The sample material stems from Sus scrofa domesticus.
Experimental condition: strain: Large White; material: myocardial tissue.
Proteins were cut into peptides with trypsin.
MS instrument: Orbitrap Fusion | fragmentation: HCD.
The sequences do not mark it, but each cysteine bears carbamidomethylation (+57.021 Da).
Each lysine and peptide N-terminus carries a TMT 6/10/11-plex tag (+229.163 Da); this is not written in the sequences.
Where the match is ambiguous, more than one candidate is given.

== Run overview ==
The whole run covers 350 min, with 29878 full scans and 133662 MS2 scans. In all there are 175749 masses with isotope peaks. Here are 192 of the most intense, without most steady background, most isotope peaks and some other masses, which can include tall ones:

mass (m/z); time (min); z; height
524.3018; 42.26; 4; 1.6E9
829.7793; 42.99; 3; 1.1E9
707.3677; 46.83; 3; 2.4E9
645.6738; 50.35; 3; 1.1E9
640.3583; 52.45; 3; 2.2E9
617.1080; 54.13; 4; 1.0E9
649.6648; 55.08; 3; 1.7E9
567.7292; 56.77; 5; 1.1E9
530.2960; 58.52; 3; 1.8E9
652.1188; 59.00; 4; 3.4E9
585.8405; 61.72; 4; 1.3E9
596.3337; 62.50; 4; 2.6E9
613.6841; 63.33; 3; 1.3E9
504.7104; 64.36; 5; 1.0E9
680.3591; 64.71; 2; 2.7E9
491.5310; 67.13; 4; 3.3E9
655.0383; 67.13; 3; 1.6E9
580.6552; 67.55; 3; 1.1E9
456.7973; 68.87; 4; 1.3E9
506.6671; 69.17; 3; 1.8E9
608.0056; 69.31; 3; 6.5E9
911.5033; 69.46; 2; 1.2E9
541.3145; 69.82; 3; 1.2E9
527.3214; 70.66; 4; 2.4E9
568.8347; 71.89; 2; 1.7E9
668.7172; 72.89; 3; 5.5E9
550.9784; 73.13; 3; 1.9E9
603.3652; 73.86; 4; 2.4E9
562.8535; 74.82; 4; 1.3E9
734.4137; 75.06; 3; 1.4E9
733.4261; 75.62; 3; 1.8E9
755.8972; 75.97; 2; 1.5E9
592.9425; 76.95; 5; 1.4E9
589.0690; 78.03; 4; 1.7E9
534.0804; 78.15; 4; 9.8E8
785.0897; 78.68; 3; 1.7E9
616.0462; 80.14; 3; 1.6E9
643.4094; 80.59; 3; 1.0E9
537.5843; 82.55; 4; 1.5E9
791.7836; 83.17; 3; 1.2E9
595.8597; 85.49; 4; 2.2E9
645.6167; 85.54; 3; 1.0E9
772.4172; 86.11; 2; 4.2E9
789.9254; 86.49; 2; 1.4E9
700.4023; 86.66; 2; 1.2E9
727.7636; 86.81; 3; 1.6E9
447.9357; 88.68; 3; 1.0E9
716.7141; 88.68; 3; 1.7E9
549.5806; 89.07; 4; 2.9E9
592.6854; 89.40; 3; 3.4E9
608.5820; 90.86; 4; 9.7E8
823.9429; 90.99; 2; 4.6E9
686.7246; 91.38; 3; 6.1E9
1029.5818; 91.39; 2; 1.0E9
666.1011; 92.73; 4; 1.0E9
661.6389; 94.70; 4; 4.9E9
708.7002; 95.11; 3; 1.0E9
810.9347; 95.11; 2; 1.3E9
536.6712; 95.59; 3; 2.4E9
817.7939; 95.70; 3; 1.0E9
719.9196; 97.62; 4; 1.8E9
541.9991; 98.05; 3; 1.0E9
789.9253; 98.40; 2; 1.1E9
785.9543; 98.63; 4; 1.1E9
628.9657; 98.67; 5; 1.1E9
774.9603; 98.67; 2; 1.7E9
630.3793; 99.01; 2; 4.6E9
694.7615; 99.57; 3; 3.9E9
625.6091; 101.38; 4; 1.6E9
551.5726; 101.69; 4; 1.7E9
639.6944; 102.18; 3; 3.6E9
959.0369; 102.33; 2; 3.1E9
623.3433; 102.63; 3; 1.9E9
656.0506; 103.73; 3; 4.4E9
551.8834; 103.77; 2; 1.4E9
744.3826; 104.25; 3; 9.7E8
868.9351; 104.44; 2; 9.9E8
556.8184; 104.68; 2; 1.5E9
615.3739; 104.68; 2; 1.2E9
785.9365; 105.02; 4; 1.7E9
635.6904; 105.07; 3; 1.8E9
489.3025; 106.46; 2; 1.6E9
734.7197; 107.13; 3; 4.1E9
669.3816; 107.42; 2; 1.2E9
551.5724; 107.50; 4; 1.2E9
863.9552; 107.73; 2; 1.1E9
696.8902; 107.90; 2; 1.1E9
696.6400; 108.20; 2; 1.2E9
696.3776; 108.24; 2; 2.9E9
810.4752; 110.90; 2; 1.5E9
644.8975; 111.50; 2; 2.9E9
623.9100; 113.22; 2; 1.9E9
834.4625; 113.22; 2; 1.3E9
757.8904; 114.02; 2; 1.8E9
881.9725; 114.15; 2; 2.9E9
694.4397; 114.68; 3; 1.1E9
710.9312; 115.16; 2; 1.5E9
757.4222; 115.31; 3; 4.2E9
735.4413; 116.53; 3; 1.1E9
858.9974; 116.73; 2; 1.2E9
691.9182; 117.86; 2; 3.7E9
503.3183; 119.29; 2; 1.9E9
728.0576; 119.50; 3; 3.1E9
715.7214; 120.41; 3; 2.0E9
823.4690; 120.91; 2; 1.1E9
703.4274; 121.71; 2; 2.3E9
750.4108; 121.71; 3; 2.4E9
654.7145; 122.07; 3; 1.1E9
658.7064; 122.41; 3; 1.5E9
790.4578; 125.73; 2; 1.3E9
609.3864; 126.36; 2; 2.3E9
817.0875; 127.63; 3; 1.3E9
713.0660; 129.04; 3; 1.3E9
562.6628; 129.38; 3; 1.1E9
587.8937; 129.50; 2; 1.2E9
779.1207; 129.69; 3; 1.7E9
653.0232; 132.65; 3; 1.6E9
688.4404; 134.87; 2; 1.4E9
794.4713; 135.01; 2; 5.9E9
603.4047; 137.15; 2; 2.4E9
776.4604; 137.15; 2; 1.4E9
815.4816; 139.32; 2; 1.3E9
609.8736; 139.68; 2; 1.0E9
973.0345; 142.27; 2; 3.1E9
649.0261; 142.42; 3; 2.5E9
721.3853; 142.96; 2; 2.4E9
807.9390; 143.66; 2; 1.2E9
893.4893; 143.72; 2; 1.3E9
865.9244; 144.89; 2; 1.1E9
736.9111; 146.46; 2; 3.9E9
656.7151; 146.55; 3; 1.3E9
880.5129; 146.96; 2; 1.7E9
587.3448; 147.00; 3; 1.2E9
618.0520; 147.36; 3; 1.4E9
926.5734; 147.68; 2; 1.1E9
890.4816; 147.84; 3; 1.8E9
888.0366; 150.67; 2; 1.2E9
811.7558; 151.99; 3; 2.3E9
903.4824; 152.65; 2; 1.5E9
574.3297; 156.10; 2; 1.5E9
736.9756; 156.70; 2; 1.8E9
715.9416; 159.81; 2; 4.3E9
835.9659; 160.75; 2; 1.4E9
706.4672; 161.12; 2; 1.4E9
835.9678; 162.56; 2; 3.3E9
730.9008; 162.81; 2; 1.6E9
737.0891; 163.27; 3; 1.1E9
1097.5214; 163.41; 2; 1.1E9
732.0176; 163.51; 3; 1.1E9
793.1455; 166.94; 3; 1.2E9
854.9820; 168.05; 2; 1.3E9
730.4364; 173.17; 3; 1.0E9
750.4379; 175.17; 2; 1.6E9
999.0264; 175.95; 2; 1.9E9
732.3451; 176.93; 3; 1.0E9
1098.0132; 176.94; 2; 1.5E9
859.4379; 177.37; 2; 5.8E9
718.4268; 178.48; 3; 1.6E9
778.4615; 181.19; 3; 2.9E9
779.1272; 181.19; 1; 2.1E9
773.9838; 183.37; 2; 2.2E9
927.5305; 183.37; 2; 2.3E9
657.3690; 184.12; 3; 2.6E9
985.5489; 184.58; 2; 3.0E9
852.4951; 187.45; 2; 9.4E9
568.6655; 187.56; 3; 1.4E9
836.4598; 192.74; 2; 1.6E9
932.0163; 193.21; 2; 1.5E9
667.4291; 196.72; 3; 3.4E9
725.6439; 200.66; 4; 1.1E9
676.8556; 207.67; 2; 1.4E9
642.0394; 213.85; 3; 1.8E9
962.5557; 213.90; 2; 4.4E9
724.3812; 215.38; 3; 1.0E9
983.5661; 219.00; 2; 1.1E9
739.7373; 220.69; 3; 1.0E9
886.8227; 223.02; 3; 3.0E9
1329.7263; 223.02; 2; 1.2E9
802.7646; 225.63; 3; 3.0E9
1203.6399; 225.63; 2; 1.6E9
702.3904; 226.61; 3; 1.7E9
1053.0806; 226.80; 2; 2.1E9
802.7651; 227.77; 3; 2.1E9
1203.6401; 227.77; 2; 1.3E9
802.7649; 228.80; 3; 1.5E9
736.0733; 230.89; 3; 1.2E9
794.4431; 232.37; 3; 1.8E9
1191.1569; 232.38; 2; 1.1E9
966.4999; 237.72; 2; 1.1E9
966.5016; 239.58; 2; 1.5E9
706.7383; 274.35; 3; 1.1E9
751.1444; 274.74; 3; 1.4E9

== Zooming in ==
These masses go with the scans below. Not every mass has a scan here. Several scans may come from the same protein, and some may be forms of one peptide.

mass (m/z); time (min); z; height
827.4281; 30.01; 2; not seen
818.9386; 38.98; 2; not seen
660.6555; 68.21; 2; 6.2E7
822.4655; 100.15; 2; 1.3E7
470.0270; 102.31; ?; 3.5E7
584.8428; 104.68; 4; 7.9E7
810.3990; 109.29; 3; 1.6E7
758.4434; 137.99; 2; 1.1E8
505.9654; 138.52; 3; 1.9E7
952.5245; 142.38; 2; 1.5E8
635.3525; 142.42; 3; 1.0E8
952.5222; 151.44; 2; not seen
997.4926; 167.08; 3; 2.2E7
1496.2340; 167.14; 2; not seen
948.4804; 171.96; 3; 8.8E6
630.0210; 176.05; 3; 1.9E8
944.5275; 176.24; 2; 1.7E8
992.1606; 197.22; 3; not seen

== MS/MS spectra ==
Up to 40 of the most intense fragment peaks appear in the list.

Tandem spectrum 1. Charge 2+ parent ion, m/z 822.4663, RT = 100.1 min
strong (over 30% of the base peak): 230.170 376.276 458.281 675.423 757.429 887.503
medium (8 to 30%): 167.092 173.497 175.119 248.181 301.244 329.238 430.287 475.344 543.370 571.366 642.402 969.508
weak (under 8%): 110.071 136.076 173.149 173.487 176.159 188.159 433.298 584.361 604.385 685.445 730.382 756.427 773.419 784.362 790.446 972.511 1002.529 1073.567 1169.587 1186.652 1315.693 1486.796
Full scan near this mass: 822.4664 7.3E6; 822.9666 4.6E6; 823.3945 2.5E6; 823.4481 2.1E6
Peak annotations:
* 230.17 = intact tag
* 301.24 = a1
* 329.24 = b1
* 376.28 = y1
* 430.29 = a2
* 458.28 = b2
* 475.34 = y2
* 543.37 = a3
* 571.37 = b3
* 604.39 = y3
* 642.40 = b4
* 675.42 = y4
* 757.43 = b5
* 773.42 = y5-NH3
* 790.45 = y5
* 887.50 = y6
* 969.51 = b7
* 1002.53 = y7
* 1073.57 = y8
* 1169.59 = b9
* 1186.65 = y9
* 1315.69 = y10
Best match: VELADPDAEVK (prob. 99%)
Protein: Myosin-binding protein C, cardiac-type (A0A8D0S2S8)

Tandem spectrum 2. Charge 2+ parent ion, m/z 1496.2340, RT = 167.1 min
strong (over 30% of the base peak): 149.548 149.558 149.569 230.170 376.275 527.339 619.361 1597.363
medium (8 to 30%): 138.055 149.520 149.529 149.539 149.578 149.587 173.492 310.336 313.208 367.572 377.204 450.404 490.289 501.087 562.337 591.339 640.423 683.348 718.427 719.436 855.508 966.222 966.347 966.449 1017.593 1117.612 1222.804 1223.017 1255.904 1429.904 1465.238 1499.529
Peak annotations:
* 230.17 = intact tag
* 376.28 = y1
* 377.20 = b1
* 490.29 = b2
* 527.34 = b3-CH4SO
* 562.34 = y3
* 591.34 = b3
* 619.36 = y4
* 640.42 = b4-CH4SO
* 718.43 = y5
* 719.44 = y5 M+1
* 855.51 = b6-CH4SO
Best match: M(ox)LTISQCSLADDAAYQCVVGGEK picked at isotope +1 (prob. 90%)
Protein: Myosin-binding protein C, cardiac-type (A0A8D0S2S8)

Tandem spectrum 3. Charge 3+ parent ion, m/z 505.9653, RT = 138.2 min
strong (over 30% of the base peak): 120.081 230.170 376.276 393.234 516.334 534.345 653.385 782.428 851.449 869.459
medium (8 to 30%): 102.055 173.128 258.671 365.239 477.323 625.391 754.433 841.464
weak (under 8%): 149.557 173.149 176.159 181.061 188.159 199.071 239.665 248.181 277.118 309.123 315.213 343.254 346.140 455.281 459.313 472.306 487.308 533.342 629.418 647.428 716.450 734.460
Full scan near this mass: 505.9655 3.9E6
Peak annotations:
* 102.06 = imm. E
* 120.08 = imm. F
* 230.17 = intact tag
* 258.67 = y3-H2O^2+
* 277.12 = internal FE
* 315.21 = y4-H2O^2+
* 365.24 = a1
* 376.28 = y1
* 393.23 = b1
* 459.31 = y2-H2O
* 477.32 = y2
* 516.33 = y3-H2O
* 534.35 = y3
* 625.39 = a3
* 629.42 = y4-H2O
* 647.43 = y4
* 653.39 = b3
* 716.45 = y5-H2O
* 734.46 = y5
* 754.43 = a4
* 782.43 = b4
* 841.46 = a5
* 851.45 = b5-H2O
* 869.46 = b5
Best match: YIFESIGTK (prob. 99%)
Protein: Myosin-binding protein C, cardiac-type (A0A8D0S2S8)

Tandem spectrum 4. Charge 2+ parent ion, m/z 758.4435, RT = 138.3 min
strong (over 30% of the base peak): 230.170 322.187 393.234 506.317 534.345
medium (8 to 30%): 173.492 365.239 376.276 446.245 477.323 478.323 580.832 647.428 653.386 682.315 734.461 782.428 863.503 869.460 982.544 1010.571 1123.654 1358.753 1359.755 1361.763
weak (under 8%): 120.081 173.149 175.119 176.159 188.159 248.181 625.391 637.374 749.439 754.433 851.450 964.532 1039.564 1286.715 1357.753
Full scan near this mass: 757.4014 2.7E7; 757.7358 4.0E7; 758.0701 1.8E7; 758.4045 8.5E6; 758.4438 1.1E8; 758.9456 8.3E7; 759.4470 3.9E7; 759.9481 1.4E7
Same neutral mass as scan 3, at another charge and at about the same time. Shared peaks include that scan's b3, b4, b5, y1, y2, y3, y4 and y5.
Peak annotations:
* 120.08 = imm. F
* 230.17 = intact tag
* 365.24 = a1
* 376.28 = y1
* 393.23 = b1
* 477.32 = y2
* 478.32 = a2
* 506.32 = b2
* 534.35 = y3
* 625.39 = a3
* 647.43 = y4
* 653.39 = b3
* 734.46 = y5
* 749.44 = precursor-H2O^2+
* 754.43 = a4
* 782.43 = b4
* 851.45 = b5-H2O
* 863.50 = y6
* 869.46 = b5
* 964.53 = b6-H2O
* 982.54 = b6
* 1010.57 = y7
* 1039.56 = b7
* 1123.65 = y8
Best match: YIFESIGTK (prob. 99%)
Protein: Myosin-binding protein C, cardiac-type (A0A8D0S2S8)

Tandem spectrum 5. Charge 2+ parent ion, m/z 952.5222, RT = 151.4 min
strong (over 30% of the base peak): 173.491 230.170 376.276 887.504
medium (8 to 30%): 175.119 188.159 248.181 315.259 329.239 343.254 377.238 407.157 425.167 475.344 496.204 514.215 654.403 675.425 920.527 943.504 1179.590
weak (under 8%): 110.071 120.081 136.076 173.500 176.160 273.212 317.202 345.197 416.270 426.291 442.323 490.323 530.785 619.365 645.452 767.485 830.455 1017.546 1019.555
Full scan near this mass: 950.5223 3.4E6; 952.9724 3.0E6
Against scan 1, the neutral mass is about 260.11 Da heavier. The peaks in common include scan 1's y1, y2, y4 and y6. Moved by the same mass: that scan's b5 to 1017.55 (b7 here).
Peak annotations:
* 230.17 = intact tag
* 315.26 = a1
* 343.25 = b1
* 376.28 = y1
* 426.29 = b2-CH4SO
* 475.34 = y2
* 654.40 = b4-CH4SO
* 675.43 = y4
* 767.49 = b5-CH4SO
* 887.50 = y6
* 920.53 = precursor-CH4SO^2+
* 1017.55 = b7
Best match: LM(ox)VELADPDAEVK (prob. 90%)
Protein: Myosin-binding protein C, cardiac-type (A0A8D0S2S8)

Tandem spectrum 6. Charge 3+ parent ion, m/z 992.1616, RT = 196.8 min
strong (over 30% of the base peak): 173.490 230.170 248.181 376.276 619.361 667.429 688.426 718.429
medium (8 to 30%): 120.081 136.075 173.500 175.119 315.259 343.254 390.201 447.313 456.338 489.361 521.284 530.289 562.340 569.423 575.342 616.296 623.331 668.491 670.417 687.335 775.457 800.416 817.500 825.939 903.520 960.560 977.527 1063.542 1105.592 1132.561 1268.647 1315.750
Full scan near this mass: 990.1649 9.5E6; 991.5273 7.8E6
Peak annotations:
* 136.08 = imm. Y
* 230.17 = intact tag
* 376.28 = y1
* 562.34 = y3
* 575.34 = b3
* 619.36 = y4
* 670.42 = b4-H2O
* 688.43 = b4
* 718.43 = y5
* 775.46 = b5
* 817.50 = y6
* 903.52 = b6
* 977.53 = y7
* 1063.54 = b7
* 1105.59 = y8
* 1132.56 = b8-H2O
* 1268.65 = y9
Best match: MLTISQCSLADDAAYQCVVGGEK (prob. 99%)
Protein: Myosin-binding protein C, cardiac-type (A0A8D0S2S8)

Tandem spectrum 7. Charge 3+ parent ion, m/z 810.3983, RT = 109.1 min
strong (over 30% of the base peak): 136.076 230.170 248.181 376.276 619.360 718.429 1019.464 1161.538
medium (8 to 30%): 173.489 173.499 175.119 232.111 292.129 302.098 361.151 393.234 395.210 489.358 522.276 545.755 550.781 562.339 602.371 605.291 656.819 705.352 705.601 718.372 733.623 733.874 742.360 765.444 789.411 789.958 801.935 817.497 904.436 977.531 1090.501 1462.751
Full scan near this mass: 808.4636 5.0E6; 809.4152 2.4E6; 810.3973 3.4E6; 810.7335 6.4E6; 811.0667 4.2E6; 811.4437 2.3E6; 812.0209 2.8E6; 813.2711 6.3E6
Relative to scan 6, this peptide measures about 545.29 Da lighter. Recurring here: that scan's y1, y3, y4, y5, y6 and y7.
Peak annotations:
* 136.08 = imm. Y
* 230.17 = intact tag
* 292.13 = internal YQ
* 302.10 = internal ADD
* 361.15 = internal CSL
* 376.28 = y1
* 562.34 = y3
* 605.29 = b3
* 619.36 = y4
* 718.37 = b4
* 718.43 = y5
* 789.41 = b5
* 817.50 = y6
* 904.44 = b6
* 977.53 = y7
* 1019.46 = b7
* 1090.50 = b8
* 1161.54 = b9
Best match: QCSLADDAAYQCVVGGEK (prob. 99%)
Protein: Myosin-binding protein C, cardiac-type (A0A8D0S2S8)

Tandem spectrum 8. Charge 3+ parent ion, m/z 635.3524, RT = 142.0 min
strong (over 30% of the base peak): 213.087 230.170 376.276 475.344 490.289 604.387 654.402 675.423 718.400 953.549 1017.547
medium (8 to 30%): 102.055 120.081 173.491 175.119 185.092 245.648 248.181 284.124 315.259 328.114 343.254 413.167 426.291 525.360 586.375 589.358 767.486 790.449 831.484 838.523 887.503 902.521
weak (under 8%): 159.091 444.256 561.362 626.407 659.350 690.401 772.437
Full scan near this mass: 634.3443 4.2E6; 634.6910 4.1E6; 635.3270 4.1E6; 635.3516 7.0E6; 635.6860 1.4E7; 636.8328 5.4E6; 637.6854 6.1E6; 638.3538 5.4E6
Same neutral mass as scan 5, at another charge, but 9 min earlier. Shared peaks include that scan's b1, b7, y1, y2, y4 and y6.
Peak annotations:
* 102.06 = imm. E
* 185.09 = internal DP-CO
* 213.09 = internal DP
* 230.17 = intact tag
* 284.12 = internal ADP
* 315.26 = a1
* 328.11 = internal DPD
* 343.25 = b1
* 376.28 = y1
* 413.17 = internal PDAE
* 426.29 = b2-CH4SO
* 444.26 = y6^2+
* 475.34 = y2
* 490.29 = b2
* 525.36 = b3-CH4SO
* 561.36 = a3
* 586.38 = y3-H2O
* 589.36 = b3
* 604.39 = y3
* 654.40 = b4-CH4SO
* 675.42 = y4
* 690.40 = a4
* 718.40 = b4
* 767.49 = b5-CH4SO
* 772.44 = y5-H2O
* 790.45 = y5
* 831.48 = b5
* 838.52 = b6-CH4SO
* 887.50 = y6
* 902.52 = b6
* 953.55 = b7-CH4SO
* 1017.55 = b7
Best match: LM(ox)VELADPDAEVK (prob. 99%)
Protein: Myosin-binding protein C, cardiac-type (A0A8D0S2S8)

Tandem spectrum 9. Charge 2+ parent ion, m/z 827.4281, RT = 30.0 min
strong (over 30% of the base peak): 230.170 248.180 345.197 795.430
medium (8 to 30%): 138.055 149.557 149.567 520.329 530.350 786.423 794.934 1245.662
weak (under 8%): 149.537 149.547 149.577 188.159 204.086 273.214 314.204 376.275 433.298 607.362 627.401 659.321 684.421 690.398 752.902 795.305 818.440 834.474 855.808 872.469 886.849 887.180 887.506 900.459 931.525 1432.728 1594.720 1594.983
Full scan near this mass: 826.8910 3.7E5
Peak annotations:
* 230.17 = intact tag
* 345.20 = b1
* 376.28 = y1
* 520.33 = y3
* 607.36 = y4
* 659.32 = b4
* 690.40 = y5-CH4SO
* 795.43 = precursor-CH4SO^2+
* 872.47 = a6
* 900.46 = b6
* 1245.66 = y10-CH4SO
Best match: N(deam)GQEIQM(ox)SGSK (prob. 98%)
Protein: Myosin-binding protein C, cardiac-type (A0A8D0S2S8)

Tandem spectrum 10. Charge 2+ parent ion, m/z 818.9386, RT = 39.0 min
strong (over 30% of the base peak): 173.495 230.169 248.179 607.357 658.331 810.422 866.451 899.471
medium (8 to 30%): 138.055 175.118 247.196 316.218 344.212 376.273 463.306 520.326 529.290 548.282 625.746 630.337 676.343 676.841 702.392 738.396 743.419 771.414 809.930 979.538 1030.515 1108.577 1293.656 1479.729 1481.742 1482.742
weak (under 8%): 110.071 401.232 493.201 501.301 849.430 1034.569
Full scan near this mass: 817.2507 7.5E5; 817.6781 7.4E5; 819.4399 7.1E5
Against scan 9, the neutral mass is about 16.98 Da lighter. Recurring here: scan 9's y1, y3 and y4.
Peak annotations:
* 230.17 = intact tag
* 316.22 = a1
* 344.21 = b1
* 376.27 = y1
* 401.23 = b2
* 463.31 = y2
* 520.33 = y3
* 529.29 = b3
* 607.36 = y4
* 630.34 = a4
* 658.33 = b4
* 738.40 = y5
* 743.42 = a5
* 771.41 = b5
* 809.93 = precursor-H2O^2+
* 810.42 = precursor-NH3^2+
* 849.43 = y6-NH3
* 866.45 = y6
* 899.47 = b6
* 979.54 = y7
* 1030.52 = b7
* 1108.58 = y8
* 1293.66 = y10
Best match: NGQEIQMSGSK (prob. 99%)
Protein: Myosin-binding protein C, cardiac-type (A0A8D0S2S8)

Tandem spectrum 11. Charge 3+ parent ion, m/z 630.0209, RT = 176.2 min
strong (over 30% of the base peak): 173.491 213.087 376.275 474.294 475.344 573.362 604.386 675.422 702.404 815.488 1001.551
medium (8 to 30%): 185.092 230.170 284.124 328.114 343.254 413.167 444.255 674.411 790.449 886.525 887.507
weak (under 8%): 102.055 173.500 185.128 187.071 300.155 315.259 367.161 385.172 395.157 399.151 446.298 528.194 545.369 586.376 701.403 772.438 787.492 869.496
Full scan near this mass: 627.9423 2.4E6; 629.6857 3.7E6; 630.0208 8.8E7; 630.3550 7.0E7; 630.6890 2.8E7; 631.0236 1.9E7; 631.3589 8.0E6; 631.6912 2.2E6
Relative to scan 5, this peptide measures about 15.99 Da lighter. The peaks in common include scan 5's b1, y1, y2, y4 and y6. Shifted by that mass: that scan's b7 to 1001.55.
Peak annotations:
* 102.06 = imm. E
* 185.09 = internal DP-CO
* 185.13 = internal LA
* 187.07 = internal AD
* 213.09 = internal DP
* 230.17 = intact tag
* 284.12 = internal ADP
* 300.16 = internal LAD
* 315.26 = a1
* 328.11 = internal DPD
* 343.25 = b1
* 376.28 = y1
* 399.15 = internal ADPD
* 413.17 = internal PDAE
* 444.26 = y6^2+
* 446.30 = a2
* 474.29 = b2
* 475.34 = y2
* 545.37 = a3
* 573.36 = b3
* 586.38 = y3-H2O
* 604.39 = y3
* 674.41 = a4
* 675.42 = y4
* 702.40 = b4
* 772.44 = y5-H2O
* 787.49 = a5
* 790.45 = y5
* 815.49 = b5
* 869.50 = y6-H2O
* 886.53 = b6
* 887.51 = y6
* 1001.55 = b7
Best match: LMVELADPDAEVK (prob. 99%)
Protein: Myosin-binding protein C, cardiac-type (A0A8D0S2S8)

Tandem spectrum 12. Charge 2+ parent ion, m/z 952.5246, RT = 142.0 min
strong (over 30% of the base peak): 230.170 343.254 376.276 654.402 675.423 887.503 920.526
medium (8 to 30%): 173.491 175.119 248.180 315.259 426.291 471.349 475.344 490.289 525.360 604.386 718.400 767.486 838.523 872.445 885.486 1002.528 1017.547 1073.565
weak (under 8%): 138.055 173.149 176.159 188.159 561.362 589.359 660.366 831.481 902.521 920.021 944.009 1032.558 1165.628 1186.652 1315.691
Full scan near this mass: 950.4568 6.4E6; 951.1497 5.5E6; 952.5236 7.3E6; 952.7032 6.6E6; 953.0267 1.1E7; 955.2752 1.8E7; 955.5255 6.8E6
The same neutral mass as scan 8, at another charge and at about the same time. The peaks in common include scan 8's b5, b6, b7, y1, y2, y3, y4 and y6.
Peak annotations:
* 230.17 = intact tag
* 315.26 = a1
* 343.25 = b1
* 376.28 = y1
* 426.29 = b2-CH4SO
* 475.34 = y2
* 490.29 = b2
* 525.36 = b3-CH4SO
* 561.36 = a3
* 589.36 = b3
* 604.39 = y3
* 654.40 = b4-CH4SO
* 675.42 = y4
* 718.40 = b4
* 767.49 = b5-CH4SO
* 831.48 = b5
* 838.52 = b6-CH4SO
* 887.50 = y6
* 902.52 = b6
* 920.53 = precursor-CH4SO^2+
* 944.01 = precursor-NH3^2+
* 1002.53 = y7
* 1017.55 = b7
* 1073.57 = y8
* 1165.63 = b9-CH4SO
* 1186.65 = y9
* 1315.69 = y10
Best match: LM(ox)VELADPDAEVK (prob. 99%)
Protein: Myosin-binding protein C, cardiac-type (A0A8D0S2S8)

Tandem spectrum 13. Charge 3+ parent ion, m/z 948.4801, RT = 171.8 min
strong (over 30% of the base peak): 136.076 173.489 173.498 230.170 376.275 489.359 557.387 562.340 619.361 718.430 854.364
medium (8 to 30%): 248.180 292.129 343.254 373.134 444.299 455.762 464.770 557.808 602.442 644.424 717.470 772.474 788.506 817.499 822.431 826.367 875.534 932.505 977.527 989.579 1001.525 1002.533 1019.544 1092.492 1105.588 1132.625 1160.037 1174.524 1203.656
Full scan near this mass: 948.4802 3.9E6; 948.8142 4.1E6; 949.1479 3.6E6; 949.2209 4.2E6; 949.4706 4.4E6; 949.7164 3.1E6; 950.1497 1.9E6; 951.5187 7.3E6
Relative to scan 6, this peptide measures about 131.04 Da lighter. Recurring here: scan 6's y1, y3, y4, y5, y6, y7 and y8. Shifted by that mass: that scan's b3 to 444.30 (b2 here), b4 to 557.39 (b3 here), b5 to 644.42 (b4 here), b6 to 772.47 (b5 here), b7 to 932.51 (b6 here).
Peak annotations:
* 136.08 = imm. Y
* 230.17 = intact tag
* 292.13 = internal YQ
* 343.25 = b1
* 373.13 = internal ADDA
* 376.28 = y1
* 444.30 = b2
* 557.39 = b3
* 562.34 = y3
* 619.36 = y4
* 644.42 = b4
* 718.43 = y5
* 772.47 = b5
* 817.50 = y6
* 932.51 = b6
* 977.53 = y7
* 1001.53 = b7-H2O
* 1002.53 = b7-H2O M+1
* 1019.54 = b7
* 1105.59 = y8
* 1132.63 = b8
* 1203.66 = b9
Best match: LTISQCSLADDAAYQCVVGGEK (prob. 99%)
Protein: Myosin-binding protein C, cardiac-type (A0A8D0S2S8)

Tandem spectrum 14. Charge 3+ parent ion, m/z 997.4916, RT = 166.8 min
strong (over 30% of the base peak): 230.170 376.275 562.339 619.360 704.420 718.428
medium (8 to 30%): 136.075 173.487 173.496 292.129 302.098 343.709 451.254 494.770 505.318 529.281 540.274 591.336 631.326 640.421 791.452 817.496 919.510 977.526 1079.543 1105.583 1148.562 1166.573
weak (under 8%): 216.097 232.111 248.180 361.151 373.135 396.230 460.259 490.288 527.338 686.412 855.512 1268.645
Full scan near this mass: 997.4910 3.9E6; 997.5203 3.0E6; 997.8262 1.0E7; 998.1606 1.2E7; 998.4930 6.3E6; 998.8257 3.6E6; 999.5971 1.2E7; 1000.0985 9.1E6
Relative to scan 6, the neutral mass is about 15.99 Da heavier. Recurring here: scan 6's y1, y3, y4, y5, y6, y7, y8 and y9. Moved by the same mass: that scan's b3 to 591.34, b4 to 704.42, b5 to 791.45, b6 to 919.51, b7 to 1079.54.
Peak annotations:
* 136.08 = imm. Y
* 216.10 = internal SQ
* 230.17 = intact tag
* 292.13 = internal YQ
* 302.10 = internal ADD
* 361.15 = internal CSL
* 373.14 = internal ADDA
* 376.28 = y1
* 490.29 = b2
* 505.32 = y2
* 527.34 = b3-CH4SO
* 562.34 = y3
* 591.34 = b3
* 619.36 = y4
* 640.42 = b4-CH4SO
* 686.41 = b4-H2O
* 704.42 = b4
* 718.43 = y5
* 791.45 = b5
* 817.50 = y6
* 855.51 = b6-CH4SO
* 919.51 = b6
* 977.53 = y7
* 1079.54 = b7
* 1105.58 = y8
* 1148.56 = b8-H2O
* 1166.57 = b8
* 1268.65 = y9
Best match: M(ox)LTISQCSLADDAAYQCVVGGEK (prob. 99%)
Protein: Myosin-binding protein C, cardiac-type (A0A8D0S2S8)

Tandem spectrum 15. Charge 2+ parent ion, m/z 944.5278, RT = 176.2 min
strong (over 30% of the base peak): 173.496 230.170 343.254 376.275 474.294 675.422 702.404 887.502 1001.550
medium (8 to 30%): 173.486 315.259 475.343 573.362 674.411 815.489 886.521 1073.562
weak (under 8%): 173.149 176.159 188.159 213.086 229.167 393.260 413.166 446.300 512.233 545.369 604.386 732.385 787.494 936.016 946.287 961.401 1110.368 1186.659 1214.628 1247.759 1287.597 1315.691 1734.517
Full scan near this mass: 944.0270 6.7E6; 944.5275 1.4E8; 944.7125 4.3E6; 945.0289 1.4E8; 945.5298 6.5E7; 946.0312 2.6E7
The same neutral mass as scan 11, in a different charge state and at about the same time. Recurring here: scan 11's b5, b6, b7, y1, y2, y3, y4 and y6.
Peak annotations:
* 213.09 = internal DP
* 230.17 = intact tag
* 315.26 = a1
* 343.25 = b1
* 376.28 = y1
* 413.17 = internal PDAE
* 446.30 = a2
* 474.29 = b2
* 475.34 = y2
* 512.23 = internal PDAEV
* 545.37 = a3
* 573.36 = b3
* 604.39 = y3
* 674.41 = a4
* 675.42 = y4
* 702.40 = b4
* 787.49 = a5
* 815.49 = b5
* 886.52 = b6
* 887.50 = y6
* 936.02 = precursor-NH3^2+
* 1001.55 = b7
* 1073.56 = y8
* 1186.66 = y9
* 1315.69 = y10
Best match: LMVELADPDAEVK (prob. 99%)
Protein: Myosin-binding protein C, cardiac-type (A0A8D0S2S8)

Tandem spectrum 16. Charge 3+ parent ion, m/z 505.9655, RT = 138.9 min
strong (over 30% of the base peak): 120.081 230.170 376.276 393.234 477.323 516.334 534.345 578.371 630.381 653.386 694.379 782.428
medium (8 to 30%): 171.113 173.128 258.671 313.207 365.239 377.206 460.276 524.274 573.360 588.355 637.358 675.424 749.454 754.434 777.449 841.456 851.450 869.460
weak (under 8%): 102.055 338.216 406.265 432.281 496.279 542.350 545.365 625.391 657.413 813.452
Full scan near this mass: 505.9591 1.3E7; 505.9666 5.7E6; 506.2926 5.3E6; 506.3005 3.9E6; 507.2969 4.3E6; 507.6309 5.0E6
Same precursor as scan 3. Shared peaks include that scan's b1, b3, b4, b5, y1, y2 and y3.
Peak annotations:
* 102.06 = imm. E
* 120.08 = imm. F
* 171.11 = internal IG
* 230.17 = intact tag
* 258.67 = y3-H2O^2+
* 365.24 = a1
* 376.28 = y1
* 393.23 = b1
* 477.32 = y2
* 516.33 = y3-H2O
* 534.35 = y3
* 625.39 = a3
* 653.39 = b3
* 754.43 = a4
* 782.43 = b4
* 851.45 = b5-H2O
* 869.46 = b5
Best match: YIFESIGTK (prob. 99%)
Protein: Myosin-binding protein C, cardiac-type (A0A8D0S2S8)
Probably mixed in: M(ox)FLGFPTTK, charge 3, m/z 505.96; its peaks: b2 524.27, y3 578.37, b3 637.36, y4 675.42, b4 694.38

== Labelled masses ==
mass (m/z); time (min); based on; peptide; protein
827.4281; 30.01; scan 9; N(deam)GQEIQM(ox)SGSK; Myosin-binding protein C, cardiac-type (A0A8D0S2S8)
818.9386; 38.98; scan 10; NGQEIQMSGSK; Myosin-binding protein C, cardiac-type (A0A8D0S2S8)
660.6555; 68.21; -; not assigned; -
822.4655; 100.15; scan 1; VELADPDAEVK; Myosin-binding protein C, cardiac-type (A0A8D0S2S8)
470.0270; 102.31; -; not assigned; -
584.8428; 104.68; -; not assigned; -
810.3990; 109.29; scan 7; QCSLADDAAYQCVVGGEK; Myosin-binding protein C, cardiac-type (A0A8D0S2S8)
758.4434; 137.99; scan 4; YIFESIGTK; Myosin-binding protein C, cardiac-type (A0A8D0S2S8)
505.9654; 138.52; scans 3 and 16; YIFESIGTK; Myosin-binding protein C, cardiac-type (A0A8D0S2S8)
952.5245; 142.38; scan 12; LM(ox)VELADPDAEVK; Myosin-binding protein C, cardiac-type (A0A8D0S2S8)
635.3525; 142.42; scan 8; LM(ox)VELADPDAEVK; Myosin-binding protein C, cardiac-type (A0A8D0S2S8)
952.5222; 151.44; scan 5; LM(ox)VELADPDAEVK; Myosin-binding protein C, cardiac-type (A0A8D0S2S8)
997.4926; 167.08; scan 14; M(ox)LTISQCSLADDAAYQCVVGGEK; Myosin-binding protein C, cardiac-type (A0A8D0S2S8)
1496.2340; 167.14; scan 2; M(ox)LTISQCSLADDAAYQCVVGGEK picked at isotope +1; Myosin-binding protein C, cardiac-type (A0A8D0S2S8)
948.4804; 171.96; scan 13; LTISQCSLADDAAYQCVVGGEK; Myosin-binding protein C, cardiac-type (A0A8D0S2S8)
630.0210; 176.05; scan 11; LMVELADPDAEVK; Myosin-binding protein C, cardiac-type (A0A8D0S2S8)
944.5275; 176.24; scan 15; LMVELADPDAEVK; Myosin-binding protein C, cardiac-type (A0A8D0S2S8)
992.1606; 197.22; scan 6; MLTISQCSLADDAAYQCVVGGEK; Myosin-binding protein C, cardiac-type (A0A8D0S2S8)

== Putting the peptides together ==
- Scans 1, 2, 3, 4, 5, 6, 7, 8, 9, 10, 11, 12, 13, 14, 15 and 16: 7 peptides of Myosin-binding protein C, cardiac-type (A0A8D0S2S8). These scans cover residues 381-393, 397-416 and 418-440 of its 1274 residues.